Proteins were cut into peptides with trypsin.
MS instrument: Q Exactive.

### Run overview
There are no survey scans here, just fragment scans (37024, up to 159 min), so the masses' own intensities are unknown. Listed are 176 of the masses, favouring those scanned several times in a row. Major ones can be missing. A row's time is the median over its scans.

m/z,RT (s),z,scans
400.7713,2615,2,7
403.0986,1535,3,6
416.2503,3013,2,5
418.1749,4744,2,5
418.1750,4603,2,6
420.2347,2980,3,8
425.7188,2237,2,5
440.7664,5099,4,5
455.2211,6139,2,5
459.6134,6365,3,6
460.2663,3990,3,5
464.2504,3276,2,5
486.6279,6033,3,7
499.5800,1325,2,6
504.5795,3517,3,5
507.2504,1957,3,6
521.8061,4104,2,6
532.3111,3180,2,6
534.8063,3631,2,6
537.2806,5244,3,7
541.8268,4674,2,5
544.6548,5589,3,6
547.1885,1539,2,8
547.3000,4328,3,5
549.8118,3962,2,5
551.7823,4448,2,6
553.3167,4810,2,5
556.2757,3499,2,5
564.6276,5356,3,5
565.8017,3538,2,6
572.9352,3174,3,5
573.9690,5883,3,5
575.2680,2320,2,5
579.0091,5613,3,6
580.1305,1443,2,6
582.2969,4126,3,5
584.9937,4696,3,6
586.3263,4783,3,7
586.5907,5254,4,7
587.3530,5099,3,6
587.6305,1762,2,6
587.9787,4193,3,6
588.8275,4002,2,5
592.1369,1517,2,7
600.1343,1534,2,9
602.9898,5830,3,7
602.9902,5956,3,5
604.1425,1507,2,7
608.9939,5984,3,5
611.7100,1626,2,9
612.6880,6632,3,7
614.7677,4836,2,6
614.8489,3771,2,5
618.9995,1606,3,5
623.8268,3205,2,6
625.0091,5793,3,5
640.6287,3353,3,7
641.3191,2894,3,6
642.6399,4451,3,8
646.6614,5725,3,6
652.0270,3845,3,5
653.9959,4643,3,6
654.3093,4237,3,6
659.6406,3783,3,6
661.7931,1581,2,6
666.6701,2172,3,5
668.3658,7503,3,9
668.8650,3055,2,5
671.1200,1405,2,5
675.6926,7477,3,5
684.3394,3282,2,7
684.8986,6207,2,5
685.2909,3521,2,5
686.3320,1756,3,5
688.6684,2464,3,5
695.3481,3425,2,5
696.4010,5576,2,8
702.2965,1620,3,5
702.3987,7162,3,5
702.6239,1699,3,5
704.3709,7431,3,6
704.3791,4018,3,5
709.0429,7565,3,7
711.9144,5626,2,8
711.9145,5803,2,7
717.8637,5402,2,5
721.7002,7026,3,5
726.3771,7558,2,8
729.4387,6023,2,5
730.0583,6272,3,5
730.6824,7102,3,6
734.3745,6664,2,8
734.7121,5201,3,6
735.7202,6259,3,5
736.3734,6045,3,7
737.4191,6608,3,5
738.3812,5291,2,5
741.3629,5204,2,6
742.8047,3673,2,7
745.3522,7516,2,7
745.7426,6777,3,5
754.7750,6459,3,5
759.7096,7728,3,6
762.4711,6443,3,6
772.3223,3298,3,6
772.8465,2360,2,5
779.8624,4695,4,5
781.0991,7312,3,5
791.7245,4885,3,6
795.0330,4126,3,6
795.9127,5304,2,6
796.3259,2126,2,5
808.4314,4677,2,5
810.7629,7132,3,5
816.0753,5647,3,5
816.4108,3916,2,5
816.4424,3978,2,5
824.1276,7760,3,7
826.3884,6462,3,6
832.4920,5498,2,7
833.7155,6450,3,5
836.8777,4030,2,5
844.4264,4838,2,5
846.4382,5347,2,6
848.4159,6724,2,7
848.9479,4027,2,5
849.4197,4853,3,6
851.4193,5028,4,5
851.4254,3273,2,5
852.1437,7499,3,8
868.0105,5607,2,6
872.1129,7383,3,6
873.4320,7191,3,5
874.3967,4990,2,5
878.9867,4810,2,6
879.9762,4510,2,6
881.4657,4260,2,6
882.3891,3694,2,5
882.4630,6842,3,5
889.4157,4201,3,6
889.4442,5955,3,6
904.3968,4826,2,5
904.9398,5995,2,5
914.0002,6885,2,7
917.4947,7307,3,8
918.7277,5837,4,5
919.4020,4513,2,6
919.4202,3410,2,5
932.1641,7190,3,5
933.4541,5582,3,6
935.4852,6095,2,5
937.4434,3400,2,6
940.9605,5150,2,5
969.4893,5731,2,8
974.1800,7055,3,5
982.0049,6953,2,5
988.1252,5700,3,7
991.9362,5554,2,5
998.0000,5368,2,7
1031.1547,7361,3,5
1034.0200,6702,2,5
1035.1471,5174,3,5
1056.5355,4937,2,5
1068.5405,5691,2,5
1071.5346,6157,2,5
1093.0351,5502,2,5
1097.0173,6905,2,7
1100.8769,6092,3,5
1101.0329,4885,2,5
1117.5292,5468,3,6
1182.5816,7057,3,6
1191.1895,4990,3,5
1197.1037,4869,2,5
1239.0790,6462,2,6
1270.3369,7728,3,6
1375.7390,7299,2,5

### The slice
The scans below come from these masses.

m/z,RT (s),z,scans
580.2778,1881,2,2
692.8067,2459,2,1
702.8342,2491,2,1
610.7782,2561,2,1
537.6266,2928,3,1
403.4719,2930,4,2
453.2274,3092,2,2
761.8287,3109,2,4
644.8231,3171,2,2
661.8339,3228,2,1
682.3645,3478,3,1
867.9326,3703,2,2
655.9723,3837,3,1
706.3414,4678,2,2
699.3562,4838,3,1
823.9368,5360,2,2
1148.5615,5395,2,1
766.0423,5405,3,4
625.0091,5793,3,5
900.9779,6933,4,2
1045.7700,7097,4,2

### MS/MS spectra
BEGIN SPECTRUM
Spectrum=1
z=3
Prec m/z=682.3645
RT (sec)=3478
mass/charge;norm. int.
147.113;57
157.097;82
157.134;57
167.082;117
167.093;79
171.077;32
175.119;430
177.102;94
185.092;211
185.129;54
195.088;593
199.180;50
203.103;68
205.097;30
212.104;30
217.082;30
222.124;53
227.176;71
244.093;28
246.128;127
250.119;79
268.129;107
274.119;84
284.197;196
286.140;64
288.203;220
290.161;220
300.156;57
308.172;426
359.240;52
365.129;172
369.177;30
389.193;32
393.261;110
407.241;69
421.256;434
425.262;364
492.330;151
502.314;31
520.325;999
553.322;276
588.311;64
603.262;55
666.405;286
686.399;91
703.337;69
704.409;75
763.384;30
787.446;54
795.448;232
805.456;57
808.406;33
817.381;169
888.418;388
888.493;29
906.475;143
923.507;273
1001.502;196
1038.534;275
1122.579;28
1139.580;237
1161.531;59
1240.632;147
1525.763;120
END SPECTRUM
Fragment ions:
520.325 b5
195.088 b2
421.256 b4
175.119 y1
308.172 b3
425.262 y3
666.405 y5
553.322 y4
1038.534 y8
923.507 y7
1139.580 y9
795.448 y6
290.161 b3-H2O
288.203 y2
185.092 internal PS
284.197 internal GLI
492.330 a5
1240.632 y10
906.475 y7-NH3
1525.763 y13
167.082 internal PS-H2O
393.261 a4
268.129 internal PST-H2O
686.399 b7-H2O
157.097 internal PS-CO
167.093 a2
704.409 b7
227.176 internal LI
203.103 internal TT
286.140 internal PST
805.456 b8
603.262 internal PSTTTD
787.446 b8-H2O
199.180 internal LI-CO
502.314 b5-H2O
763.384 y13^2+
217.082 internal TD
888.493 b9-H2O
244.093 internal DQ
1122.579 b11
Best hit: HGLIVPSTTTDQELQHIR
Conf.: confident, 99%

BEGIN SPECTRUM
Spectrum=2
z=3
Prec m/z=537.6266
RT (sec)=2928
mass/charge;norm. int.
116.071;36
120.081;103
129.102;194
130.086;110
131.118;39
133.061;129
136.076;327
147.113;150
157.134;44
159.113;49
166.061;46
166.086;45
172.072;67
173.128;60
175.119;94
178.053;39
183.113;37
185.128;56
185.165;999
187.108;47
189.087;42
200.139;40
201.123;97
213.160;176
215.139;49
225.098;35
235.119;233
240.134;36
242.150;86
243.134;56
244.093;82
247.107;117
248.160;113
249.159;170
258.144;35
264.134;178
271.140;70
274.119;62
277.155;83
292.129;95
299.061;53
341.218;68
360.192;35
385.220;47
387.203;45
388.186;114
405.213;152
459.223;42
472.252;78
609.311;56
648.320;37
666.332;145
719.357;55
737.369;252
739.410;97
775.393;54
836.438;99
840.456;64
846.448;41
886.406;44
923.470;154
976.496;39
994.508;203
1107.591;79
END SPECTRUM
Fragment ions:
185.165 a2
136.076 immonium Y
737.369 y7
994.508 y10
129.102 y1-H2O
264.134 internal QY-CO
213.160 b2
249.159 internal YL-CO
923.470 y9
405.213 internal IQY
147.113 y1
666.332 y6
248.160 y2
130.086 y1-NH3
836.438 y8
292.129 internal QY
242.150 internal IQ
277.155 internal YL
1107.591 y11
472.252 y4
341.218 b3
609.311 y5
185.128 internal LA
719.357 y7-H2O
159.113 internal SV-CO
187.108 internal SV
385.220 y3
157.134 internal LA-CO
976.496 y10-H2O
648.320 y6-H2O
240.134 internal ASV-H2O
116.071 y2-NH3^2+
258.144 internal ASV
225.098 internal HS
Best hit: VIQYLASVAGHSHTK
Conf.: confident, 99%

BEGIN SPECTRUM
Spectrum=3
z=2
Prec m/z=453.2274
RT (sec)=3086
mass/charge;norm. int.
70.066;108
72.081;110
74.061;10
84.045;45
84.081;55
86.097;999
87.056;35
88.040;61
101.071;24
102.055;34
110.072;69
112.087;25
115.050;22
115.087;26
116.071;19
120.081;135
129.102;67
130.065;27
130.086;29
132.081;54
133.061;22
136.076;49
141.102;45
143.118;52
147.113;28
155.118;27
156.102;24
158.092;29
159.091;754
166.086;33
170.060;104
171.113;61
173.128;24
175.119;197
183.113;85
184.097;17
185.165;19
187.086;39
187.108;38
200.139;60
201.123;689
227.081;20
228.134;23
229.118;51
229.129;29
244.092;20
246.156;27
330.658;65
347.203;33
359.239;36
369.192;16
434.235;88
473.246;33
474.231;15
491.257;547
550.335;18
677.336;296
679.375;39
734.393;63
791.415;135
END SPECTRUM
Fragment ions:
86.097 immonium L/I
159.091 immonium W
201.123 a2
491.257 y5
677.336 y6
175.119 y1
434.235 y4
330.658 y6-NH3^2+
88.040 a1
229.118 b2
347.203 y3
473.246 y5-H2O
158.092 y1-NH3
229.129 y2-NH3
246.156 y2
112.087 immonium R-NH3
474.231 y5-NH3
74.061 immonium T
Best hit: DLWGSTAR
Conf.: confident, 99%
Further peaks fit a co-eluting peptide: LGGGNFAIR (2+), giving b2 171.113, b3 228.134, y3 359.239, y7 734.393, y8 791.415

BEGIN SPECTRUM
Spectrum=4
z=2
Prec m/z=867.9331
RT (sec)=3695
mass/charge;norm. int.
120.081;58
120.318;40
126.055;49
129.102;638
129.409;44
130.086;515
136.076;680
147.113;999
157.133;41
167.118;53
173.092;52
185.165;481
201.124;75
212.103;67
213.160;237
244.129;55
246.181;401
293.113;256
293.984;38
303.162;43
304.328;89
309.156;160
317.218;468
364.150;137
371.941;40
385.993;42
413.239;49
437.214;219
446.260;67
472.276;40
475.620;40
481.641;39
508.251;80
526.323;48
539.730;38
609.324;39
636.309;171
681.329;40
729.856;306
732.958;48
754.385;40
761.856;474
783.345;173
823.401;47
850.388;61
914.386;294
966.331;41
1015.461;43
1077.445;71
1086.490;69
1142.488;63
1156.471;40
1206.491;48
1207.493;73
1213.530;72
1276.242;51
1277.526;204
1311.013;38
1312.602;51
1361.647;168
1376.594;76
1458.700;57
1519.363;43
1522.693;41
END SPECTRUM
Fragment ions:
147.113 y1
136.076 immonium Y
129.102 y1-H2O
130.086 y1-NH3
185.165 a2
761.856 y13^2+
317.218 y3
246.181 y2
729.856 y13-CH4SO^2+
293.113 internal YE
213.160 b2
437.214 internal PPNQ
636.309 internal PPNQAQ
1361.647 y12-CH4SO
309.156 internal PPN
364.150 internal YEA
508.251 internal PPNQA
1086.490 y9
212.103 internal PN
446.260 y4
1458.700 y13-CH4SO
823.401 y7-CH4SO
1015.461 y8
1522.693 y13
609.324 y5
Best hit: IVPPNQAQM[+15.9949]MYEAVK
Conf.: tentative, 60%
Alternatives: IVPPNQAQMM[+15.9949]YEAVK (tentative, 40%)

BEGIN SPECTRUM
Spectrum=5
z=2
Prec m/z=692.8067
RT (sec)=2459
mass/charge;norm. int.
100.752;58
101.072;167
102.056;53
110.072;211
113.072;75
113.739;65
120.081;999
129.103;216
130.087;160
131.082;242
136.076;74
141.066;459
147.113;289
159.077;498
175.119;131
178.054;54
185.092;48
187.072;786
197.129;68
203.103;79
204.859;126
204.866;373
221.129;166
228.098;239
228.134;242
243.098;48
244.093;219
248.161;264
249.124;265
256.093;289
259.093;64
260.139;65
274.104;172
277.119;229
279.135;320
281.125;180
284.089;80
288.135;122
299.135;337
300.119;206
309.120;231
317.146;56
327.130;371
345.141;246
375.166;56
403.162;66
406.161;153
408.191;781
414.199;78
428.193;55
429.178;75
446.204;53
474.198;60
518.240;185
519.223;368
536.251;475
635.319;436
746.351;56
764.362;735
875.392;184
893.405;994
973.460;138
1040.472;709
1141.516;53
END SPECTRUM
Fragment ions:
120.081 immonium F
893.405 y7
187.072 b2
408.191 y3
764.362 y6
1040.472 y8
159.077 a2
536.251 y4
635.319 y5
327.130 b4-H2O
519.223 y4-NH3
256.093 internal DGT-H2O
147.113 y1
249.124 internal TF
248.161 y2
345.141 b4
228.134 internal VQ
277.119 internal FE
244.093 b3
129.103 y1-H2O
518.240 y4-H2O
875.392 y7-H2O
274.104 internal DGT
101.072 immonium Q
221.129 internal TF-CO
130.087 y1-NH3
406.161 internal FEE
259.093 internal EE
474.198 b5-H2O
317.146 a4
746.351 y6-H2O
1141.516 y9
102.056 immonium E
Best hit: ADGTFEEVQC[+57.0215]TK
Conf.: confident, 99%

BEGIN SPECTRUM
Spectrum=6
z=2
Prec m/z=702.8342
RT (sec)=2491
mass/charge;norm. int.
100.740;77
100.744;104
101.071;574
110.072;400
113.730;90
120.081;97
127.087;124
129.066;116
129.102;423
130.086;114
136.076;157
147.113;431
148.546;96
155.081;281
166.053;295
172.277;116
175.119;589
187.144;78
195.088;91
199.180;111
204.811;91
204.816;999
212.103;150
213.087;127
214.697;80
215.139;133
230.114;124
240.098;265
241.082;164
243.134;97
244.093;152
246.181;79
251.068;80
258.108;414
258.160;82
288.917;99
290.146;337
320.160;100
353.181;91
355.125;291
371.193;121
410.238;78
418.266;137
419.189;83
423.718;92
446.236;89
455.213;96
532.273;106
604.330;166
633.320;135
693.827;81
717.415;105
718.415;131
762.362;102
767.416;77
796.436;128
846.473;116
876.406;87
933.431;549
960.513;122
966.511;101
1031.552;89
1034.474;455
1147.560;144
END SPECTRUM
Fragment ions:
175.119 y1
101.071 a1
933.431 y8
1034.474 y9
258.108 b2
290.146 y2
240.098 b2-H2O
241.082 b2-NH3
1147.560 y10
633.320 y5
230.114 a2
371.193 b3
532.273 y4
762.362 y6
455.213 b4-NH3
353.181 b3-H2O
876.406 y7
419.189 y3
693.827 precursor-H2O^2+
Best hit: QELTGNETLEDR
Conf.: confident, 99%

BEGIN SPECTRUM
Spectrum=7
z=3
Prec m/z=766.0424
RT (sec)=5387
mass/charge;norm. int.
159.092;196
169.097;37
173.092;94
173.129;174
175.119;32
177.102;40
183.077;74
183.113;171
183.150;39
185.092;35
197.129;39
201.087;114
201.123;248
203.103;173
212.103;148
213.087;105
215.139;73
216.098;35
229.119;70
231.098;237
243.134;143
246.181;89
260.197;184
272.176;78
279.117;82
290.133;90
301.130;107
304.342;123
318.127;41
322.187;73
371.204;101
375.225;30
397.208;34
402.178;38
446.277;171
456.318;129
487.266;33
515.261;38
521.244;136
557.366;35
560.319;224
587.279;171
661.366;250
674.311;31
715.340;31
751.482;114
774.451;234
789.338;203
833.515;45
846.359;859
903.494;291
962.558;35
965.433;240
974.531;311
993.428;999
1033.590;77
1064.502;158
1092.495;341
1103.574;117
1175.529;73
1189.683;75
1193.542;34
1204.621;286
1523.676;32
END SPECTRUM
Fragment ions:
993.428 b9
846.359 b8
1092.495 b10
974.531 y8
903.494 y7
1204.621 y10
661.366 y5
201.123 internal VT
965.433 a9
231.098 internal TE
774.451 y6
560.319 y4
789.338 b7
159.092 immonium W
260.197 y2
173.129 internal VT-CO
203.103 internal TE-CO
446.277 y3
587.279 b5
183.113 internal VT-H2O
1064.502 a10
243.134 internal EL
1103.574 y9
201.087 internal EA
301.130 internal NW
213.087 internal TE-H2O
371.204 b3
173.092 internal EA-CO
183.077 internal EA-H2O
215.139 internal LT
1175.529 b11-H2O
177.102 b3-H2O^2+
197.129 internal LT-H2O
515.261 internal LTNW
402.178 internal TNW
216.098 internal TN
1193.542 b11
674.311 b6
Best hit: RVDTDSDGFVTEAELTNWIK
Conf.: confident, 99%
Further peaks fit a co-eluting peptide: GTALGVAEYLTPVLK (2+), giving y4 456.318, y5 557.366, y7 833.515, y8 962.558, y9 1033.590, y11 1189.683

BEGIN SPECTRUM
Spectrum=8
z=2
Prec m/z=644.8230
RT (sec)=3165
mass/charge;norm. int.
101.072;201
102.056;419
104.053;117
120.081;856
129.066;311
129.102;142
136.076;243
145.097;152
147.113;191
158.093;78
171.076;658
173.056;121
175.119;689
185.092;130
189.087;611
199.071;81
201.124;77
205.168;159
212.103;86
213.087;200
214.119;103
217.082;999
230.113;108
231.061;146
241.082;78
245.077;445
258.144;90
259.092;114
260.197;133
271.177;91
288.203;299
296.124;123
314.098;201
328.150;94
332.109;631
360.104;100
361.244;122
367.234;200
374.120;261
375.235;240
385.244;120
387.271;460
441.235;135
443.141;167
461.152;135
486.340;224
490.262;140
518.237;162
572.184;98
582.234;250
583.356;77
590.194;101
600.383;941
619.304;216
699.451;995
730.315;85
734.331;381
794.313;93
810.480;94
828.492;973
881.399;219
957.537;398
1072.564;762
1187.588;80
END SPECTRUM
Fragment ions:
217.082 b2
699.451 y6
828.492 y7
600.383 y5
1072.564 y9
175.119 y1
332.109 b3
189.087 a2
387.271 y3
245.077 internal DE
102.056 immonium E
957.537 y8
288.203 y2
374.120 internal DEE
486.340 y4
314.098 b3-H2O
443.141 b4-H2O
231.061 internal DD
461.152 b4
259.092 internal EE
214.119 internal VN
590.194 b5
360.104 internal DDE
572.184 b5-H2O
810.480 y7-H2O
271.177 y2-NH3
199.071 b2-H2O
1187.588 y10
241.082 internal EE-H2O
158.093 y1-NH3
583.356 y5-NH3
Best hit: TDDEEVNVVIR
Conf.: confident, 99%
Further peaks fit a co-eluting peptide: YRM[+15.9949]DPDEEFDEDSLR (3+), giving y3 375.235, y4 490.262, b4 582.234, y5 619.304, y6 734.331, b6 794.313, y7 881.399

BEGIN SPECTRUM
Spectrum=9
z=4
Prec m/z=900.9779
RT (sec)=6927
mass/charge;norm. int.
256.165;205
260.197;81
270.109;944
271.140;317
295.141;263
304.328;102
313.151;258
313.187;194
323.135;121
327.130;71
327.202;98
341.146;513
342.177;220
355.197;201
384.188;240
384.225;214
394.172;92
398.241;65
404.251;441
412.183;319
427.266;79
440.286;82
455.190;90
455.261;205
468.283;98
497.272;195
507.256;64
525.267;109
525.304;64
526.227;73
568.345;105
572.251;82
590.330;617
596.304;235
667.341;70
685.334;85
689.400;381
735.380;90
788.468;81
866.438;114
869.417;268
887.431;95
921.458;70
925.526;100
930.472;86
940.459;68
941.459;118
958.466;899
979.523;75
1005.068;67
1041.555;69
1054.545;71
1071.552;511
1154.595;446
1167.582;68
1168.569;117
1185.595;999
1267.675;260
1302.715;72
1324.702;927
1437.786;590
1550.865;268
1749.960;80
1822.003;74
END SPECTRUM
Fragment ions: none
Best hit: unknown

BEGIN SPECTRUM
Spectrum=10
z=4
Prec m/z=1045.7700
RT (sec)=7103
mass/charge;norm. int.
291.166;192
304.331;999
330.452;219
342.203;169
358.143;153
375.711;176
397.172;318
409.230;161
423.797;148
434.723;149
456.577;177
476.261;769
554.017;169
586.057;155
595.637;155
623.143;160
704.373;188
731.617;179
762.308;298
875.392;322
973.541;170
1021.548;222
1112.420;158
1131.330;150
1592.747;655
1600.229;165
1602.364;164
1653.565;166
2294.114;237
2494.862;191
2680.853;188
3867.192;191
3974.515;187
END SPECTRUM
Fragment ions:
476.261 y4
1592.747 y14
875.392 b8
762.308 b7
1021.548 y9
704.373 y6
342.203 internal VEL
409.230 y7^2+
358.143 b3-NH3
Best hit: QVM[+15.9949]DSGQLVSDALVVELIDDNLSKPEC[+57.0215]ANGFLLDGFPR with an M+2 precursor
Conf.: tentative, 60%

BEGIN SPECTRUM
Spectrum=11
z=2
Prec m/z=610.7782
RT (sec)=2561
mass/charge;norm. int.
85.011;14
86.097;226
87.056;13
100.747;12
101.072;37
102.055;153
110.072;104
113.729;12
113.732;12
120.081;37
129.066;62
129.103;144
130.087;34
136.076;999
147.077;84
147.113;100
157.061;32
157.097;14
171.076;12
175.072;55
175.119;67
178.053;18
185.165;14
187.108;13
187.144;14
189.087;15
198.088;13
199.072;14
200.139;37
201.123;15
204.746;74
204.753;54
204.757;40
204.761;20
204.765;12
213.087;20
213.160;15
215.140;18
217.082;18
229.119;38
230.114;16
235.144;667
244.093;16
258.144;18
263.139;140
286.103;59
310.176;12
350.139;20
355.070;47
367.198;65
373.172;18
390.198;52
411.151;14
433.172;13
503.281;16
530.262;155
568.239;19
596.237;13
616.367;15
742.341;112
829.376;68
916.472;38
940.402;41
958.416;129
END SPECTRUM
Fragment ions:
136.076 immonium Y
235.144 a2
530.262 y4
102.055 immonium E
129.103 y1-H2O
263.139 b2
958.416 y8
742.341 y6
147.113 y1
829.376 y7
367.198 y3
940.402 y8-H2O
229.119 internal VE
130.087 y1-NH3
213.087 internal PD
217.082 internal ES
201.123 internal VE-CO
189.087 internal ES-CO
199.072 internal ES-H2O
596.237 internal PDYGY
433.172 internal PDYG
310.176 y2
Best hit: YVESPDYGYK
Conf.: confident, 99%

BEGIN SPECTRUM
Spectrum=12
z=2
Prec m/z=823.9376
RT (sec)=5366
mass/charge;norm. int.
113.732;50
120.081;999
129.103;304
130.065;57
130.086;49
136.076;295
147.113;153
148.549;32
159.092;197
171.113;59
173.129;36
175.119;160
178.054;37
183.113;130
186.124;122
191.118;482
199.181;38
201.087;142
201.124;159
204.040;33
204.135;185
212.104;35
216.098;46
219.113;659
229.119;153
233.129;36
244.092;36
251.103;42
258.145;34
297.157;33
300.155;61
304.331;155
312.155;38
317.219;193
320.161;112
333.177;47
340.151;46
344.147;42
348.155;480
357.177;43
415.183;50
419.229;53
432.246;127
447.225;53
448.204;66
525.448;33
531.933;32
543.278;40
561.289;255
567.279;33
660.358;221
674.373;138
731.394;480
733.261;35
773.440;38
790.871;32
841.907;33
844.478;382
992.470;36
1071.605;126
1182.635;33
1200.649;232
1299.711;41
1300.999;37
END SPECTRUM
Fragment ions:
120.081 immonium F
219.113 b2
191.118 a2
348.155 b3
731.394 y7
844.478 y8
129.103 y1-H2O
561.289 y5
1200.649 y11
660.358 y6
317.219 y3
204.135 y2
201.124 internal EV-CO
147.113 y1
229.119 internal EV
201.087 internal AE
432.246 y4
1071.605 y10
186.124 y2-H2O
320.161 a3
300.155 internal AEV
171.113 internal AV
419.229 a4
447.225 b4
415.183 internal AVED
130.086 y1-NH3
216.098 internal EN-CO
357.177 internal ENL
344.147 internal VED
1299.711 y12
543.278 y5-H2O
244.092 internal EN
1182.635 y11-H2O
Best hit: FAEVENLLAVEDLGK
Conf.: confident, 99%

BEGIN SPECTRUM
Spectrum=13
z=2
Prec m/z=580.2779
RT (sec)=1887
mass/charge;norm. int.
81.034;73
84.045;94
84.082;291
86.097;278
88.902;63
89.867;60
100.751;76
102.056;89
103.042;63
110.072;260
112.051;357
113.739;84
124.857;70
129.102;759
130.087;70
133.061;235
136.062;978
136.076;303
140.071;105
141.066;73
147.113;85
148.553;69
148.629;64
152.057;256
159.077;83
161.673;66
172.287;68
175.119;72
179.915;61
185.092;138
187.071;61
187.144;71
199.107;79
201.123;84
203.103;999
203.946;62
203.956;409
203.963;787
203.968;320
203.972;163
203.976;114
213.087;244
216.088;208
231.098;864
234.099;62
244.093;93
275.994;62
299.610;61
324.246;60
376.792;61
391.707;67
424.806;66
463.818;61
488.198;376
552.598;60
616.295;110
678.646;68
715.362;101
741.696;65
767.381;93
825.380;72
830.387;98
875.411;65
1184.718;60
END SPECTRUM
Fragment ions:
203.103 a2
231.098 b2
488.198 y4
84.082 immonium K-NH3
213.087 b2-H2O
133.061 y1
616.295 y5
715.362 y6
830.387 y7
84.045 immonium E-H2O
244.093 y2-H2O
102.056 immonium E
Best hit: TEVDVKPEEN
Conf.: confident, 99%

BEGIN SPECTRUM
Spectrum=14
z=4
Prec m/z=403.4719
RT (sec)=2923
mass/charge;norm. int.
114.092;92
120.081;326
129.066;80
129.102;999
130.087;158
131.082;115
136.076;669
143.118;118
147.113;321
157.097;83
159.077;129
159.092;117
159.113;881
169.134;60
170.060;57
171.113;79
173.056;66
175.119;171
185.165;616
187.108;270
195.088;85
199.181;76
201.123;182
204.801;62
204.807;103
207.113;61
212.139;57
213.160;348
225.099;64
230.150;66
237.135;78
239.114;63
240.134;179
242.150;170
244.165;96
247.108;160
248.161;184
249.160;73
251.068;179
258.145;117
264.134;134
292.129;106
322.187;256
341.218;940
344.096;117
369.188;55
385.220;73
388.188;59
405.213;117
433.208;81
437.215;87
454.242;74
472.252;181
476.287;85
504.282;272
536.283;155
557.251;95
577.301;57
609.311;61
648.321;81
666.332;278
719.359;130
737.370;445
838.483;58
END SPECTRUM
Same neutral mass as scan 2, in a different charge state and at about the same time. Shared peaks include scan 2's b3, y1, y2, y3, y4, y5, y6 and y7.
Fragment ions:
129.102 y1-H2O
341.218 b3
159.113 internal SV-CO
136.076 immonium Y
185.165 a2
737.370 y7
213.160 b2
147.113 y1
666.332 y6
504.282 b4
187.108 internal SV
248.161 y2
472.252 y4
240.134 internal ASV-H2O
242.150 internal IQ
130.087 y1-NH3
264.134 internal QY-CO
719.359 y7-H2O
159.077 internal AS
143.118 internal VA-CO
258.145 internal ASV
405.213 internal IQY
131.082 internal AS-CO
292.129 internal QY
476.287 a4
195.088 internal GH
648.321 y6-H2O
129.066 internal AG
171.113 internal VA
454.242 y4-H2O
385.220 y3
230.150 y2-H2O
225.099 internal HS
239.114 internal HT
609.311 y5
369.188 y7^2+
Best hit: VIQYLASVAGHSHTK
Conf.: confident, 99%

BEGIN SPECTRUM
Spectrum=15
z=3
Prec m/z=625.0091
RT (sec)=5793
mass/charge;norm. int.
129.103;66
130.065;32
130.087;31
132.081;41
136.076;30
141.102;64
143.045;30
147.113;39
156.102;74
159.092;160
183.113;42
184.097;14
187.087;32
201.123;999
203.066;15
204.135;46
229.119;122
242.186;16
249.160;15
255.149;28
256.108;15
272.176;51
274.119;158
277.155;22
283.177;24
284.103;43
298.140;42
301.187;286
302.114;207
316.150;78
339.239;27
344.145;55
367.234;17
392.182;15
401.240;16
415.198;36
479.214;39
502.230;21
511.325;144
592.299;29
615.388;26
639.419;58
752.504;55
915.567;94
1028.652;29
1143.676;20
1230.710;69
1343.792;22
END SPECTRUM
Fragment ions:
201.123 a2
301.187 y3
302.114 internal DW
159.092 immonium W
274.119 internal DW-CO
511.325 y5
229.119 b2
915.567 y8
316.150 a3
1230.710 y11
129.103 y1-H2O
639.419 y6
752.504 y7
344.145 b3
204.135 y2
147.113 y1
479.214 internal SDIY
415.198 internal IDW
130.087 y1-NH3
136.076 immonium Y
1028.652 y9
339.239 internal LKP
283.177 y3-H2O
277.155 internal IY
1343.792 y12
502.230 internal DWLS
1143.676 y10
242.186 internal LK
203.066 internal SD
249.160 internal IY-CO
392.182 internal DIY
Best hit: DIDWLSDIYLKPLPGK
Conf.: confident, 99%

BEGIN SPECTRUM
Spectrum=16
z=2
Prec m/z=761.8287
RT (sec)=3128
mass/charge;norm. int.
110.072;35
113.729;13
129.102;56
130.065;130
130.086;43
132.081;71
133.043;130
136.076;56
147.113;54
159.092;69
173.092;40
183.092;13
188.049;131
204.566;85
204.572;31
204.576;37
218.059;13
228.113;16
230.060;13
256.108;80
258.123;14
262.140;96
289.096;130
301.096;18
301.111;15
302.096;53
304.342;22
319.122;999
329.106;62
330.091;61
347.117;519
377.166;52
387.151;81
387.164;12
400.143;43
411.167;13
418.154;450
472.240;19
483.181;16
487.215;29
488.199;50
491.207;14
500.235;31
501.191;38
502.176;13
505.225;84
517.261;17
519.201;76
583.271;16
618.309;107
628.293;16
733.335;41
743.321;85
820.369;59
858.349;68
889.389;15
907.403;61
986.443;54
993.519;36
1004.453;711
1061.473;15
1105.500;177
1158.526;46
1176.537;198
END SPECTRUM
Fragment ions:
319.122 a2
1004.453 y9
347.117 b2
418.154 b3
1176.537 y11
1105.500 y10
133.043 a1
618.309 y5
262.140 y2
505.225 y4
387.151 internal PSSD
519.201 b4
159.092 immonium W
329.106 b2-H2O
907.403 y8
820.369 y7
129.102 y1-H2O
147.113 y1
986.443 y9-H2O
377.166 y3
488.199 y4-NH3
1158.526 y11-H2O
130.086 y1-NH3
400.143 b3-H2O
733.335 y6
173.092 internal AT
501.191 b4-H2O
500.235 internal PSSDL
487.215 y4-H2O
628.293 internal PSSDLQ
889.389 y8-H2O
491.207 a4
258.123 internal WA
Best hit: C[+57.0215]WATPSSDLQDDK
Conf.: confident, 99%

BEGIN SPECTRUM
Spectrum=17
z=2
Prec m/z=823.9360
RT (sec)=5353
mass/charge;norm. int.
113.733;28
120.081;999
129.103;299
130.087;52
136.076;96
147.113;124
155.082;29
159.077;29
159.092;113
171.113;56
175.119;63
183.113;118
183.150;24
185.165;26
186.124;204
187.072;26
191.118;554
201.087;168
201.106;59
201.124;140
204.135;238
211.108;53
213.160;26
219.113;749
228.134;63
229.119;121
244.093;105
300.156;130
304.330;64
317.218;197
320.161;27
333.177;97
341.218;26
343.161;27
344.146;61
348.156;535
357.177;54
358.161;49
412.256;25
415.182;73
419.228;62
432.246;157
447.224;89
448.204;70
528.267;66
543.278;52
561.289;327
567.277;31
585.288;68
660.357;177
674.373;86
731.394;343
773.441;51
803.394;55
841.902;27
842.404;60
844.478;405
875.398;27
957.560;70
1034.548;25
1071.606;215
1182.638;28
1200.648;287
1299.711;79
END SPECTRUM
Same precursor as scan 12 and at about the same time. Recurring here: that scan's y4, y5, y6, y7, y8, y10, y11 and y12.
Fragment ions:
120.081 immonium F
219.113 b2
191.118 a2
348.156 b3
844.478 y8
731.394 y7
561.289 y5
129.103 y1-H2O
1200.648 y11
204.135 y2
1071.606 y10
186.124 y2-H2O
317.218 y3
660.357 y6
201.087 internal AE
432.246 y4
201.124 internal EV-CO
300.156 internal AEV
147.113 y1
229.119 internal EV
244.093 internal EN
447.224 b4
1299.711 y12
415.182 internal AVED
957.560 y9
228.134 internal NL
419.228 a4
344.146 internal VED
171.113 internal AV
803.394 b7
357.177 internal ENL
211.108 internal EV-H2O
543.278 y5-H2O
130.087 y1-NH3
358.161 internal EVE
1182.638 y11-H2O
343.161 internal VEN
320.161 a3
341.218 internal NLL
412.256 internal NLLA
Best hit: FAEVENLLAVEDLGK
Conf.: confident, 99%

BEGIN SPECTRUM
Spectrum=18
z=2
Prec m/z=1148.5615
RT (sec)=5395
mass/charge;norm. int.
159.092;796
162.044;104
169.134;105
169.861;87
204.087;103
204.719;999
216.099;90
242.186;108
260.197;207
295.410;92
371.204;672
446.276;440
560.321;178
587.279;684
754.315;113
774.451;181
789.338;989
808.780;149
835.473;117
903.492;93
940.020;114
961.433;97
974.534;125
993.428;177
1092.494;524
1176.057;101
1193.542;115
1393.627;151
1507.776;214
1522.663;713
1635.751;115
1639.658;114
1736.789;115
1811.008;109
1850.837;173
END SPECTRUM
The same neutral mass as scan 7, at another charge and at about the same time. The peaks in common include that scan's b10, b11, y2, y3, y4, y6, y7 and y8.
Fragment ions:
789.338 b7
159.092 immonium W
1522.663 b14
587.279 b5
371.204 b3
1092.494 b10
446.276 y3
1507.776 y13
260.197 y2
774.451 y6
560.321 y4
993.428 b9
1850.837 b17
1393.627 b13
974.534 y8
1635.751 b15
1736.789 b16
1193.542 b11
242.186 y2-H2O
903.492 y7
216.099 internal TN
Best hit: RVDTDSDGFVTEAELTNWIK
Conf.: confident, 99%

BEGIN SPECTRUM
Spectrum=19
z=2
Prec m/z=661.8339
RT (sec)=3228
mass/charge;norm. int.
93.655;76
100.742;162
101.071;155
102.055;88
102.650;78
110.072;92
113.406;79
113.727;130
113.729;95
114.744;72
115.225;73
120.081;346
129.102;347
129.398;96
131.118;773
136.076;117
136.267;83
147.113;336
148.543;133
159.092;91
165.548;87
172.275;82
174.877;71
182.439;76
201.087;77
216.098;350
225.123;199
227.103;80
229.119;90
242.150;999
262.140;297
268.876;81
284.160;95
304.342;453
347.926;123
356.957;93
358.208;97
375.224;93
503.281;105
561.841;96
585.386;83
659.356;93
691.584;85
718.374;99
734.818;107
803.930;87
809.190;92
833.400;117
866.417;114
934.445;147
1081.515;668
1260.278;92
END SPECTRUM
Fragment ions:
242.150 b2
1081.515 y10
129.102 y1-H2O
120.081 immonium F
147.113 y1
262.140 y2
225.123 b2-NH3
101.071 immonium Q
934.445 y9
833.400 y8
503.281 y5
718.374 y7
375.224 y3
Best hit: IQFTDNTGALDK
Conf.: confident, 99%

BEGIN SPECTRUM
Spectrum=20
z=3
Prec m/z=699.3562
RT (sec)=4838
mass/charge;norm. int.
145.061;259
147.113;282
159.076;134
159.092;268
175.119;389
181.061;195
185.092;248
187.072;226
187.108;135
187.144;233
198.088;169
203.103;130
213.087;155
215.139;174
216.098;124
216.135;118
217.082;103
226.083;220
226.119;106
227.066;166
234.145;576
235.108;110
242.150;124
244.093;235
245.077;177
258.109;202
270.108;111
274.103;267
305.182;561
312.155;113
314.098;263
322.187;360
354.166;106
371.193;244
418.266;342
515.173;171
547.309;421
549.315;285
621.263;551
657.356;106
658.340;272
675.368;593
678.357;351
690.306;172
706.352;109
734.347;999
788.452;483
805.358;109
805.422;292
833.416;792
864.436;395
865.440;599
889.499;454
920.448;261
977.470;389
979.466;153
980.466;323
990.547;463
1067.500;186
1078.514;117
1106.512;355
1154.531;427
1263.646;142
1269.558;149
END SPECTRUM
Fragment ions:
734.347 b6
833.416 b7
675.368 y6
234.145 y2
305.182 y3
621.263 b5
788.452 y7
990.547 y9
889.499 y8
547.309 y5
977.470 b9
1106.512 b10
418.266 y4
805.422 a7
147.113 y1
658.340 y6-NH3
274.103 internal SGE
920.448 b8
145.061 internal SG
185.092 internal TT-H2O
371.193 internal LQE
187.144 internal TL-CO
187.072 internal GE
258.109 internal QE
245.077 internal DE
215.139 internal TL
227.066 internal DE-H2O
1263.646 y12
187.108 internal VS
159.076 internal AS
203.103 internal TT
242.150 internal LQ
216.135 y2-H2O
1078.514 a10
706.352 a6
657.356 y6-H2O
217.082 internal DE-CO
Best hit: GYRDEIVSGETTLQELASK
Conf.: confident, 99%
Further peaks fit a co-eluting peptide: QDSSDWENIFR (2+), giving y1 175.119, b2 244.093, y2 322.187, y4 549.315, y5 678.357, y6 864.436, y7 979.466

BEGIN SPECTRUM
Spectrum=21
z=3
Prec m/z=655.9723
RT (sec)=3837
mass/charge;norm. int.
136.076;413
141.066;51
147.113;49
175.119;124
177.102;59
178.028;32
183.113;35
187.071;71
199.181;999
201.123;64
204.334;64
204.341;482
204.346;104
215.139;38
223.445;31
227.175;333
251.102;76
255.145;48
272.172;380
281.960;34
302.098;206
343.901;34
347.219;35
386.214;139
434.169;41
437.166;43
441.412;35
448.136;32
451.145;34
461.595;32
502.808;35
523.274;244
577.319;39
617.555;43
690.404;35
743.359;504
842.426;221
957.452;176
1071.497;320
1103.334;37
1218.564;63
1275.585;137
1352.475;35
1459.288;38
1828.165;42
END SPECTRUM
Fragment ions:
199.181 a2
743.359 y6
136.076 immonium Y
272.172 y2
227.175 b2
1071.497 y9
523.274 y4
842.426 y7
302.098 internal ADD
957.452 y8
386.214 y3
1275.585 y11
175.119 y1
187.071 internal AD
1218.564 y10
255.145 y2-NH3
434.169 internal GFND
451.145 internal DDYG
Best hit: ILADDYGFNDVGYHNPR
Conf.: confident, 99%

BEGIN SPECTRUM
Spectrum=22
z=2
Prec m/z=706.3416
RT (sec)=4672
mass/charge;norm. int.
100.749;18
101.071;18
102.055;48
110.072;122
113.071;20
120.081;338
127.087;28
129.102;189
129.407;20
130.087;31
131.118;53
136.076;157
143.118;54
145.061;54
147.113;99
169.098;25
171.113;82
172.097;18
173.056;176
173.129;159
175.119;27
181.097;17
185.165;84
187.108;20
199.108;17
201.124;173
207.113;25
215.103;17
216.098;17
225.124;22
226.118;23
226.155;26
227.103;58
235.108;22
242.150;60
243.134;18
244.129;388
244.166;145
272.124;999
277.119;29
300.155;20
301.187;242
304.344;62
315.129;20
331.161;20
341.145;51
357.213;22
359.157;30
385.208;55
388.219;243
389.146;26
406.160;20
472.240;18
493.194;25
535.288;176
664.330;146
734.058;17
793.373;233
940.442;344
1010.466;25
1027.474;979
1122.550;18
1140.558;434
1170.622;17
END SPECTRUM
Fragment ions:
272.124 b3
1027.474 y9
1140.558 y10
244.129 a3
940.442 y8
120.081 immonium F
388.219 y4
301.187 y3
793.373 y7
129.102 y1-H2O
535.288 y5
173.056 b2
201.124 internal IS
173.129 internal IS-CO
664.330 y6
244.166 y2
147.113 y1
385.208 b4
145.061 a2
102.055 immonium E
130.087 y1-NH3
277.119 internal FE
226.155 y2-H2O
207.113 internal SF-CO
493.194 internal SFEE
357.213 a4
235.108 internal SF
406.160 internal FEE
1122.550 y10-H2O
472.240 b5
Best hit: DGVISFEEFSGPK
Conf.: confident, 99%

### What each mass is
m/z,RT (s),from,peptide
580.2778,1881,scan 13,TEVDVKPEEN
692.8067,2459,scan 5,ADGTFEEVQC[+57.0215]TK
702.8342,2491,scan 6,QELTGNETLEDR
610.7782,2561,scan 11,YVESPDYGYK
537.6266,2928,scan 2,VIQYLASVAGHSHTK
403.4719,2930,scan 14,VIQYLASVAGHSHTK
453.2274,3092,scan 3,DLWGSTAR
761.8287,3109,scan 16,C[+57.0215]WATPSSDLQDDK
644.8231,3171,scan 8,TDDEEVNVVIR
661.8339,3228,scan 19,IQFTDNTGALDK
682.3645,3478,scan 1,HGLIVPSTTTDQELQHIR
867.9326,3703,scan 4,IVPPNQAQM[+15.9949]MYEAVK (site uncertain)
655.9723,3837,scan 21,ILADDYGFNDVGYHNPR
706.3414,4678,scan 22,DGVISFEEFSGPK
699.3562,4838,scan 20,GYRDEIVSGETTLQELASK
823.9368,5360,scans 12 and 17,FAEVENLLAVEDLGK
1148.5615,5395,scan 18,RVDTDSDGFVTEAELTNWIK
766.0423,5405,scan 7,RVDTDSDGFVTEAELTNWIK
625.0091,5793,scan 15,DIDWLSDIYLKPLPGK
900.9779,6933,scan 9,unknown
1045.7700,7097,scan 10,QVM[+15.9949]DSGQLVSDALVVELIDDNLSKPEC[+57.0215]ANGFLLDGFPR with an M+2 precursor (uncertain)